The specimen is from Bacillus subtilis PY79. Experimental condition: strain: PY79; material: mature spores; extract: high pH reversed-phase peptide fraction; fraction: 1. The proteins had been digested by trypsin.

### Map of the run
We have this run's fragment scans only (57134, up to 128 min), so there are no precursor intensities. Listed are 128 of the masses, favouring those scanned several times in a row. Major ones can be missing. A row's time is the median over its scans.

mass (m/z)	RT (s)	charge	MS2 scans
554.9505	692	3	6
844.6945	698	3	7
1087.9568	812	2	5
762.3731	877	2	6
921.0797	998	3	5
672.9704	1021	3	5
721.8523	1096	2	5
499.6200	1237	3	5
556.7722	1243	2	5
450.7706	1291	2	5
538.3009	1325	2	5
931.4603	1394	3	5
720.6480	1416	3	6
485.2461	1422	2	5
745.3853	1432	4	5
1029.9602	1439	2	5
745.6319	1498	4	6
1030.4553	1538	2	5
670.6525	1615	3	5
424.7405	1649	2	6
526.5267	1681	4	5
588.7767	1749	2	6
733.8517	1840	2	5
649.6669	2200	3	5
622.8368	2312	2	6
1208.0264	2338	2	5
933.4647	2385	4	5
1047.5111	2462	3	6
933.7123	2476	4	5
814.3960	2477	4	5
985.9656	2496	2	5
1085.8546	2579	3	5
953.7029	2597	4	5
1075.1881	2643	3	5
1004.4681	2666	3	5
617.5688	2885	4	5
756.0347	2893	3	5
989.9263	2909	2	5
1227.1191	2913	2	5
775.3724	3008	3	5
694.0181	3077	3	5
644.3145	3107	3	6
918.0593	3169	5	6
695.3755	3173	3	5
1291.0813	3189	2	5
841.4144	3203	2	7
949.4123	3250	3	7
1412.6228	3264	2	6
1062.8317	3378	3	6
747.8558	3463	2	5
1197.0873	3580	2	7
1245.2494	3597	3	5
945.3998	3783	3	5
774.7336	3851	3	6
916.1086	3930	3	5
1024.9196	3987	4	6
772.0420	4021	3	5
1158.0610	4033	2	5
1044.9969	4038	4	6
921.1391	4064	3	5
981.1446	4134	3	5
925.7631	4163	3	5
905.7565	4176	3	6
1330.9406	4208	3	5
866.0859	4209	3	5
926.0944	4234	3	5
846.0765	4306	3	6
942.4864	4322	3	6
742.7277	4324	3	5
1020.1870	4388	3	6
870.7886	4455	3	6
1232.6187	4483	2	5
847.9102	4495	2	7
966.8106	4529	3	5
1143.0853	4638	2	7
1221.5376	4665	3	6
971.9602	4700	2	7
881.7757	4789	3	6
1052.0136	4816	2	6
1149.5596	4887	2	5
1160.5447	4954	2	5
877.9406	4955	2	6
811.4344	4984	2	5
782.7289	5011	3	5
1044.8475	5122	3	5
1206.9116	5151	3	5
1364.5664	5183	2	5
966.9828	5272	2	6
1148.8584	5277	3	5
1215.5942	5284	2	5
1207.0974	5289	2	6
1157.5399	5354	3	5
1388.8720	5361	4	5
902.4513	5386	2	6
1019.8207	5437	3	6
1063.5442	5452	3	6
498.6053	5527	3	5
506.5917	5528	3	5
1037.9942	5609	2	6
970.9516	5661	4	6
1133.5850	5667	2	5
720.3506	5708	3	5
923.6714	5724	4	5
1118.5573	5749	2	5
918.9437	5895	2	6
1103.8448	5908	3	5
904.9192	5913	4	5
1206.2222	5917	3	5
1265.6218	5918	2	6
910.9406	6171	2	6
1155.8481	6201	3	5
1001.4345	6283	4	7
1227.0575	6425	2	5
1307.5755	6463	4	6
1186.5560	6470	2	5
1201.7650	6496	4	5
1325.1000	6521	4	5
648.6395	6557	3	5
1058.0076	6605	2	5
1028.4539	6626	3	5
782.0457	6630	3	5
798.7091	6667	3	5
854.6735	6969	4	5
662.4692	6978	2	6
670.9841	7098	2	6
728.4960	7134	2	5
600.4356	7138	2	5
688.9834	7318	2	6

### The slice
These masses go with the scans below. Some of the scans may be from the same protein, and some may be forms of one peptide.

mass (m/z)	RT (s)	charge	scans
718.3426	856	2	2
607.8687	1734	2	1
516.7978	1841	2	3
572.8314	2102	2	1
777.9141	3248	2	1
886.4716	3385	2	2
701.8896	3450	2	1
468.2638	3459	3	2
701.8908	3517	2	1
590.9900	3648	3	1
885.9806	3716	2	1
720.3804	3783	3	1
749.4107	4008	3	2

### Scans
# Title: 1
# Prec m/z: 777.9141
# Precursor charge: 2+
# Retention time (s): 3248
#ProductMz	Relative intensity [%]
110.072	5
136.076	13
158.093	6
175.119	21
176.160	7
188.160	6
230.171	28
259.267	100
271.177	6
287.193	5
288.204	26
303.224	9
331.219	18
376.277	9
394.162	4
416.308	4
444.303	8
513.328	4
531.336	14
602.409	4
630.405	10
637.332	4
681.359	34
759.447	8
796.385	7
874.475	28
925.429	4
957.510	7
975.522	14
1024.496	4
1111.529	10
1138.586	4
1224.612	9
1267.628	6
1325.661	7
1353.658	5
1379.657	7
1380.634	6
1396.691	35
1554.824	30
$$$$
Top candidate: [+229.1629]-TISVEDTYEIR [99%]
Peak assignments:
136.076: Imm-Y
158.093: y1-NH3
175.119: y1
230.171: whole tag
271.177: y2-NH3
288.204: y2
303.224: a1
331.219: b1
394.162: internal TYE
416.308: a2
444.303: b2
513.328: b3-H2O
531.336: b3
602.409: a4
630.405: b4
681.359: y5
759.447: b5
796.385: y6
874.475: b6
925.429: y7
957.510: b7-H2O
975.522: b7
1024.496: y8
1111.529: y9
1138.586: b8
1224.612: y10
1267.628: b9
1554.824: parent

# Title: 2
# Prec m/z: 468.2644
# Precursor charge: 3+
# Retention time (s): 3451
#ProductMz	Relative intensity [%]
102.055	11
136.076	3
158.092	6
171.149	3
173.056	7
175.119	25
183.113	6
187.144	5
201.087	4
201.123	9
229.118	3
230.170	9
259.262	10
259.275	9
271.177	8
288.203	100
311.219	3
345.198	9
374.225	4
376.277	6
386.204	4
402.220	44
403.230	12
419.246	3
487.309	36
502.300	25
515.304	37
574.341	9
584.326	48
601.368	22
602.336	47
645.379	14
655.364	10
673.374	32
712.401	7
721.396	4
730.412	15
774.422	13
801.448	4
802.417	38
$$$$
Top candidate: [+229.1629]-DGISAEVVDLR [99%]
Peak assignments:
102.055: Imm-E
158.092: y1-NH3
175.119: y1
183.113: internal IS-H2O
201.087: internal AE
201.123: internal IS
229.118: internal EV
230.170: whole tag
271.177: y2-NH3
288.203: y2
345.198: b1
374.225: a2
386.204: y3-NH3
402.220: b2
403.230: y3
487.309: a3
502.300: y4
515.304: b3
574.341: a4
584.326: b4-H2O
601.368: y5
602.336: b4
645.379: a5
655.364: b5-H2O
673.374: b5
712.401: y6-H2O
730.412: y6
774.422: a6
801.448: y7
802.417: b6

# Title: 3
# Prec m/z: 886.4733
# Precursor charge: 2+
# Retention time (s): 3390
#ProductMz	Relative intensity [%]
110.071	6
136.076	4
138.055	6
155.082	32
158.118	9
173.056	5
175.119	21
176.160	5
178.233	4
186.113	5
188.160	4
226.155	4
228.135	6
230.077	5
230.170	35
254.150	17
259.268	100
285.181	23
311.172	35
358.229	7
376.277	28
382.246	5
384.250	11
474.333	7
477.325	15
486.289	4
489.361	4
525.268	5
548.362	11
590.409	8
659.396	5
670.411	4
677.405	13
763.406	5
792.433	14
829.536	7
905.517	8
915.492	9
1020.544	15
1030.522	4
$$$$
Top candidate: [+229.1629]-QAGIAAN[+0.9840]VVAEINDR with an M+1 precursor [30%]; or another sequence or form [70%]
Peak assignments:
175.119: y1
230.170: whole tag
358.229: b1
486.289: b3
670.411: b5
915.492: y8
1030.522: y9

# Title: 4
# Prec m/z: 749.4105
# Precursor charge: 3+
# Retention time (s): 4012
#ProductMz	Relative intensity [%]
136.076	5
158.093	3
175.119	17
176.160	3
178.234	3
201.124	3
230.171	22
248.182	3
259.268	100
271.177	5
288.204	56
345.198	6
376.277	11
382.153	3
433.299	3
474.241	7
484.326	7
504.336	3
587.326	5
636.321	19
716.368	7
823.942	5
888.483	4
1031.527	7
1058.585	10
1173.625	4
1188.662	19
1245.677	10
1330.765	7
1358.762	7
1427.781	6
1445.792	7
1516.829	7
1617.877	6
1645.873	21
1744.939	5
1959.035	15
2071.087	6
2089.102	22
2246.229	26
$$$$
Compared with scan 2, this peptide measures about 843.44 Da heavier. Recurring here: that scan's b1, y1 and y2. Moved by the same mass: that scan's b2 to 1245.677 (b7 here), b3 to 1358.762 (b8 here), b4 to 1445.792 (b9 here), b5 to 1516.829 (b10 here), b6 to 1645.873 (b11 here).
Top candidate: [+229.1629]-DELEK[+229.1629]DGISAEVVDLR [99%]
Peak assignments:
158.093: y1-NH3
175.119: y1
201.124: internal IS
230.171: whole tag
271.177: y2-NH3
288.204: y2
345.198: b1
474.241: b2
587.326: b3
716.368: b4
888.483: y8
1058.585: y10
1173.625: y11
1188.662: b6
1245.677: b7
1330.765: a8
1358.762: b8
1427.781: b9-H2O
1445.792: b9
1516.829: b10
1617.877: a11
1645.873: b11
1744.939: b12
1959.035: b14
2246.229: parent

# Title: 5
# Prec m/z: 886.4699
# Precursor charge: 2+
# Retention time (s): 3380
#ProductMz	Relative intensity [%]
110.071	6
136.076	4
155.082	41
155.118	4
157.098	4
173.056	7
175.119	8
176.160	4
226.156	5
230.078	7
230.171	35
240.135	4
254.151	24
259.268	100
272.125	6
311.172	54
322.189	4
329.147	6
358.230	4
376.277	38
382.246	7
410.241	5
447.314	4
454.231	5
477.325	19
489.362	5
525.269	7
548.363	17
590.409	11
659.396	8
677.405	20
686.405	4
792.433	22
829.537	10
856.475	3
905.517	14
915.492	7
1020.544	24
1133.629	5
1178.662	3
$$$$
Top candidate: no peptide assigned

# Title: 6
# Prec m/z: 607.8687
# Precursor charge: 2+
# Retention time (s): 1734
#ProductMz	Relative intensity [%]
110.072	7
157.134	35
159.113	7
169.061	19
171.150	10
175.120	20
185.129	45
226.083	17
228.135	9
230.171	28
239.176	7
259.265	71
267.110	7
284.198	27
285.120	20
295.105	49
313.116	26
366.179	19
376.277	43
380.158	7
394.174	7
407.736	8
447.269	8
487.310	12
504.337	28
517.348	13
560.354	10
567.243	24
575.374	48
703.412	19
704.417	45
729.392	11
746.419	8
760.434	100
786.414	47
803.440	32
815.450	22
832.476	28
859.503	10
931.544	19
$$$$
Top candidate: AIVVQEAQK[+229.1629] [99%]
Peak assignments:
157.134: a2
185.129: b2
230.171: whole tag
284.198: b3
376.277: y1
407.736: y5-H2O++
487.310: y2-NH3
504.337: y2
575.374: y3
704.417: y4
815.450: y5-NH3
832.476: y5
931.544: y6

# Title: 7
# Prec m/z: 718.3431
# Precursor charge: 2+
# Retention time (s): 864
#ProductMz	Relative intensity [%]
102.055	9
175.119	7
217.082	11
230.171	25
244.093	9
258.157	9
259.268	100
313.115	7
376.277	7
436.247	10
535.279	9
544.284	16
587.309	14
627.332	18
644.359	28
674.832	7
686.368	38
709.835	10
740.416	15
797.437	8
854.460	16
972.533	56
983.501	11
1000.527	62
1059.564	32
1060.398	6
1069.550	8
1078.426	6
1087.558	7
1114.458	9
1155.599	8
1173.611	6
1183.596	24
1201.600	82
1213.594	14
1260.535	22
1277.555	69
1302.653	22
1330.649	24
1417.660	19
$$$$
Top candidate: [+229.1629]-REEIGGESNES [99%]
Peak assignments:
102.055: Imm-E
217.082: y2-H2O
230.171: whole tag
244.093: internal NE
436.247: b6++
535.279: b8-H2O++
544.284: b8++
627.332: b3-NH3
644.359: b3
709.835: parent-NH3++
740.416: b4-NH3
797.437: b5-NH3
854.460: b6-NH3
972.533: a7
983.501: b7-NH3
1000.527: b7
1059.564: a8
1069.550: b8-H2O
1087.558: b8
1173.611: a9
1183.596: b9-H2O
1201.600: b9
1302.653: a10
1330.649: b10

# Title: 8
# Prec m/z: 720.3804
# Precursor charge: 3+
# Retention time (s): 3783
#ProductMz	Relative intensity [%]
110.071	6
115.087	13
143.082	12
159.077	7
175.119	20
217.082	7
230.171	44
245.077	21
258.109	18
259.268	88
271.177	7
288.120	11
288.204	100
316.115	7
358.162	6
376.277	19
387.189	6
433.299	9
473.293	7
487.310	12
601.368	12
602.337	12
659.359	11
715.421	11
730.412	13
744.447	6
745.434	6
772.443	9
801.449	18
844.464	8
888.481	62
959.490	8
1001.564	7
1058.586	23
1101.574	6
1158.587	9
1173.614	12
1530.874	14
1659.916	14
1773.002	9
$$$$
Relative to scan 4, the neutral mass is about 87.09 Da lighter. Shared peaks include scan 4's y1, y2, y8, y10 and y11. Shifted by that mass: scan 4's b1 to 258.109 (b3 here), b6 to 1101.574 (b8 here), b7 to 1158.587 (b9 here).
Top candidate: AADELEK[+229.1629]DGISAEVVDLR [99%]
Peak assignments:
115.087: a2
143.082: b2
159.077: internal SA
175.119: y1
217.082: internal DE-CO
230.171: whole tag
245.077: internal DE
258.109: b3
271.177: y2-NH3
288.120: internal SAE
288.204: y2
316.115: internal ADE
358.162: internal DEL
387.189: internal SAEV
473.293: internal K[+229.1629]D
487.310: internal EK[+229.1629]
601.368: y5
602.337: internal EK[+229.1629]D
659.359: internal EK[+229.1629]DG
715.421: internal LEK[+229.1629]D
730.412: y6
801.449: y7
888.481: y8
1001.564: y9
1058.586: y10
1101.574: b8
1158.587: b9
1173.614: y11
1530.874: y12
1659.916: y13
1773.002: y14

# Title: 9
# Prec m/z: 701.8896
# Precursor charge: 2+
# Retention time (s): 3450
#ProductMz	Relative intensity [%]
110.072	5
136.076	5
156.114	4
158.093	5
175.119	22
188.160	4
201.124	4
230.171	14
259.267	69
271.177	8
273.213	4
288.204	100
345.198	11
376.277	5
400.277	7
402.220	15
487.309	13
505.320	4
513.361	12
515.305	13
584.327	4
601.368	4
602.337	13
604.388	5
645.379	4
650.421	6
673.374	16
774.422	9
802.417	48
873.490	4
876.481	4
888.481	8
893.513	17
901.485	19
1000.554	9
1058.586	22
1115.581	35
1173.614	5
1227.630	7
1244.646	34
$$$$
Same neutral mass as scan 2, at another charge and at about the same time. Shared peaks include scan 2's b2, b3, b4, b5, b6, y1, y2 and y5.
Top candidate: [+229.1629]-DGISAEVVDLR [99%]
Peak assignments:
158.093: y1-NH3
175.119: y1
201.124: internal IS
230.171: whole tag
271.177: y2-NH3
288.204: y2
345.198: b1
402.220: b2
487.309: a3
515.305: b3
584.327: b4-H2O
601.368: y5
602.337: b4
645.379: a5
673.374: b5
774.422: a6
802.417: b6
873.490: a7
888.481: y8
901.485: b7
1000.554: b8
1058.586: y10
1115.581: b9
Probable co-eluting peptide: [+229.1629]-AVIHQDVYDEVVEK[+229.1629] [z=3] - y1 376.277, b2 400.277, y2 505.320, b3 513.361, y3 604.388, b4 650.421, b6 893.513

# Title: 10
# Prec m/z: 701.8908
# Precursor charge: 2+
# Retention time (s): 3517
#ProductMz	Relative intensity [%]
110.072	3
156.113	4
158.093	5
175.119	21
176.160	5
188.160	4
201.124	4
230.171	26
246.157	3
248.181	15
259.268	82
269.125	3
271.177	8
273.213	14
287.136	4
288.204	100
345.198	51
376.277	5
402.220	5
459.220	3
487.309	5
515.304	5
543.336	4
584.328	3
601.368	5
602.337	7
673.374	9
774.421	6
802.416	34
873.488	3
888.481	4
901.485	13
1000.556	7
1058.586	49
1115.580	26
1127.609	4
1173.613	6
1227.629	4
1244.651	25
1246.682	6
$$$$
The same precursor as scan 9. Recurring here: that scan's b7, b8, b9, y1, y2, y5, y8 and y10.
Top candidate: [+229.1629]-DGISAEVVDLR [99%]
Peak assignments:
158.093: y1-NH3
175.119: y1
201.124: internal IS
230.171: whole tag
271.177: y2-NH3
288.204: y2
345.198: b1
402.220: b2
487.309: a3
515.304: b3
584.328: b4-H2O
601.368: y5
602.337: b4
673.374: b5
774.421: a6
802.416: b6
873.488: a7
888.481: y8
901.485: b7
1000.556: b8
1058.586: y10
1115.580: b9

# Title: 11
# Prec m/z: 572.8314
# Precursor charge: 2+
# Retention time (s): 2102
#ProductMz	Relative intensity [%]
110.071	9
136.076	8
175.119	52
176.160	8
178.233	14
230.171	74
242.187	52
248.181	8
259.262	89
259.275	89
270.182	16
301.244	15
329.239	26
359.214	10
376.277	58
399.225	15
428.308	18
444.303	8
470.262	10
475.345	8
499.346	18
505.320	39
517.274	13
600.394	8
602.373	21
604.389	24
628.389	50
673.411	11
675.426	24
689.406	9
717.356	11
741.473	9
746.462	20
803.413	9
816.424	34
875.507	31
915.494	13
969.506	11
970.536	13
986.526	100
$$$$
Top candidate: [+229.1629]-VVAEINDR [99%]
Peak assignments:
175.119: y1
230.171: whole tag
301.244: a1
329.239: b1
428.308: b2
499.346: b3
517.274: y4
600.394: a4
628.389: b4
717.356: y6
741.473: b5
816.424: y7
970.536: b7

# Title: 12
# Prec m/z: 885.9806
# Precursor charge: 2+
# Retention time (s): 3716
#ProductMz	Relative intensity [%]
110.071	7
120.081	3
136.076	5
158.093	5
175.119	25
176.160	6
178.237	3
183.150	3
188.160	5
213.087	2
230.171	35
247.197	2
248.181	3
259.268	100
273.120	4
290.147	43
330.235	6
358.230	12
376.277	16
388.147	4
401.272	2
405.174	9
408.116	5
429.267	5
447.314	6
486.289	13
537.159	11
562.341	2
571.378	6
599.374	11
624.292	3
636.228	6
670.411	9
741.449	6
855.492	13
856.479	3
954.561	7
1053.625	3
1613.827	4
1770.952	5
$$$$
Top candidate: [+229.1629]-QAGIAANVVAEIN[+0.9840]DR [99%]
Peak assignments:
158.093: y1-NH3
175.119: y1
230.171: whole tag
273.120: y2-NH3
290.147: y2
330.235: a1
358.230: b1
388.147: y3-NH3
401.272: a2
405.174: y3
429.267: b2
486.289: b3
571.378: a4
599.374: b4
670.411: b5
741.449: b6
855.492: b7
954.561: b8
1053.625: b9
1770.952: parent

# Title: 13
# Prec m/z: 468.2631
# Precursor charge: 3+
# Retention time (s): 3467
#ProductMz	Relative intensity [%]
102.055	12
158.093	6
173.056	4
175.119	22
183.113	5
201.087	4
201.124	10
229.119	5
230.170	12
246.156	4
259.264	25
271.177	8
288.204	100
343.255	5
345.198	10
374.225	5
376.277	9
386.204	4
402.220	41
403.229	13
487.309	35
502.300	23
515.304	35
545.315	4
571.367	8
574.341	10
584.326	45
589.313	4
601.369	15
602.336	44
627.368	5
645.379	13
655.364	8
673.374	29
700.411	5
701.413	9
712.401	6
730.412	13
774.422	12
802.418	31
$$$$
The same neutral mass as scan 10, in a different charge state. Shared peaks include scan 10's b2, b3, b4, b5, b6, y1, y2 and y5.
Top candidate: [+229.1629]-DGISAEVVDLR [99%]
Peak assignments:
102.055: Imm-E
158.093: y1-NH3
175.119: y1
183.113: internal IS-H2O
201.087: internal AE
201.124: internal IS
229.119: internal EV
230.170: whole tag
271.177: y2-NH3
288.204: y2
345.198: b1
374.225: a2
386.204: y3-NH3
402.220: b2
403.229: y3
487.309: a3
502.300: y4
515.304: b3
574.341: a4
584.326: b4-H2O
601.369: y5
602.336: b4
645.379: a5
655.364: b5-H2O
673.374: b5
712.401: y6-H2O
730.412: y6
774.422: a6
802.418: b6

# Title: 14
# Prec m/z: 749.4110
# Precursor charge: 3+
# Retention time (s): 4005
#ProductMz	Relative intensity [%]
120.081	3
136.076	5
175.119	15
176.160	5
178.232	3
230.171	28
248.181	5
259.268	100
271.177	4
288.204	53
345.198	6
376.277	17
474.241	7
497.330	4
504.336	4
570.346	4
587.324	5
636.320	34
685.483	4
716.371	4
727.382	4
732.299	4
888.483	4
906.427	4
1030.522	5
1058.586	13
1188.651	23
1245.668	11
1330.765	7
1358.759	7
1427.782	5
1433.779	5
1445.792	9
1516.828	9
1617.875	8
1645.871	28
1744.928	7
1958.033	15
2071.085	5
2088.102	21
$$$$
Same precursor as scan 4 and at about the same time. The peaks in common include that scan's b9, b10, b11, b12, y1, y2, y8 and y10.
Top candidate: [+229.1629]-DELEK[+229.1629]DGISAEVVDLR [99%]
Peak assignments:
175.119: y1
230.171: whole tag
271.177: y2-NH3
288.204: y2
345.198: b1
474.241: b2
587.324: b3
716.371: b4
888.483: y8
1058.586: y10
1188.651: b6
1245.668: b7
1330.765: a8
1358.759: b8
1427.782: b9-H2O
1445.792: b9
1516.828: b10
1617.875: a11
1645.871: b11
1744.928: b12

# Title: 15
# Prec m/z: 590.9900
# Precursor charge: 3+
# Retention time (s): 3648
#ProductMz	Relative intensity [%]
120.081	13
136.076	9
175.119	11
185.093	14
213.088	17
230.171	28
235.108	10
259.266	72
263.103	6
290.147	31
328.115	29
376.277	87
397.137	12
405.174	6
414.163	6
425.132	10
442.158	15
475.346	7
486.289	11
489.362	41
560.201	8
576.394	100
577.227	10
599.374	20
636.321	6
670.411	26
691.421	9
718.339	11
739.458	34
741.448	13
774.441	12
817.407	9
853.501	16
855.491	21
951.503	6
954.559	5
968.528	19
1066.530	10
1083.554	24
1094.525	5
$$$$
Same neutral mass as scan 12, in a different charge state. Shared peaks include scan 12's b4, b5, b6, b7, b8, y1, y2 and y3.
Top candidate: [+229.1629]-QAGIAANVVAEIN[+0.9840]DR [98%]
Peak assignments:
175.119: y1
230.171: whole tag
290.147: y2
405.174: y3
486.289: b3
599.374: b4
670.411: b5
718.339: y6
741.448: b6
817.407: y7
855.491: b7
954.559: b8
1083.554: y10-H2O

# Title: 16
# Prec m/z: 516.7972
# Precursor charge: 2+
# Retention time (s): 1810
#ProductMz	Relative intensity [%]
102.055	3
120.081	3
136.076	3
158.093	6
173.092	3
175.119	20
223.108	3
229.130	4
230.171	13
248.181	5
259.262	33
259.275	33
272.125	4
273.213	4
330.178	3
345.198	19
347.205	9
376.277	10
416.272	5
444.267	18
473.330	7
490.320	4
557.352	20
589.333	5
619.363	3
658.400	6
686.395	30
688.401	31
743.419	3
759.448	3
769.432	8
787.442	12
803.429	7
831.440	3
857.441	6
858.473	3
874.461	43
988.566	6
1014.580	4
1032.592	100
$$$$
Top candidate: [+229.1629]-DVLETAR [99%]
Peak assignments:
102.055: Imm-E
158.093: y1-NH3
175.119: y1
229.130: y2-NH3
230.171: whole tag
330.178: y3-NH3
345.198: b1
347.205: y3
416.272: a2
444.267: b2
557.352: b3
589.333: y5
658.400: a4
686.395: b4
688.401: y6
759.448: a5
769.432: b5-H2O
787.442: b5
858.473: b6
1032.592: parent

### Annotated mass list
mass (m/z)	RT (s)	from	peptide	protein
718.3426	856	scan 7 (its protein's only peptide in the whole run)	[+229.1629]-REEIGGESNES	rplP (rests on one peptide)
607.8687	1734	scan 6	AIVVQEAQK[+229.1629]	pdhB
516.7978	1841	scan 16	[+229.1629]-DVLETAR	pdhB
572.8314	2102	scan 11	[+229.1629]-VVAEINDR	pdhB
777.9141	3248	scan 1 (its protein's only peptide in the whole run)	[+229.1629]-TISVEDTYEIR	yitI (rests on one peptide)
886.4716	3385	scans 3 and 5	[+229.1629]-QAGIAAN[+0.9840]VVAEINDR with an M+1 precursor (only a guess)	pdhB, if the peptide is right
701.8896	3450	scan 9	[+229.1629]-DGISAEVVDLR	pdhB
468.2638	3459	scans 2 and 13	[+229.1629]-DGISAEVVDLR	pdhB
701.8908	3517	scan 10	[+229.1629]-DGISAEVVDLR	pdhB
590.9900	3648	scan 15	[+229.1629]-QAGIAANVVAEIN[+0.9840]DR	pdhB
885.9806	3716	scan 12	[+229.1629]-QAGIAANVVAEIN[+0.9840]DR	pdhB
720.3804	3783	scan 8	AADELEK[+229.1629]DGISAEVVDLR	pdhB
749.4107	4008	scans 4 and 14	[+229.1629]-DELEK[+229.1629]DGISAEVVDLR	pdhB

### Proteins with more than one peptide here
- Scans 2, 4, 6, 8, 9, 10, 11, 12, 13, 14, 15 and 16: 7 peptides of Pyruvate dehydrogenase E1 component subunit beta (pdhB, P21882). These scans cover residues 220-237, 257-280 and 314-320 of its 325 residues. Scan 3 may belong here too.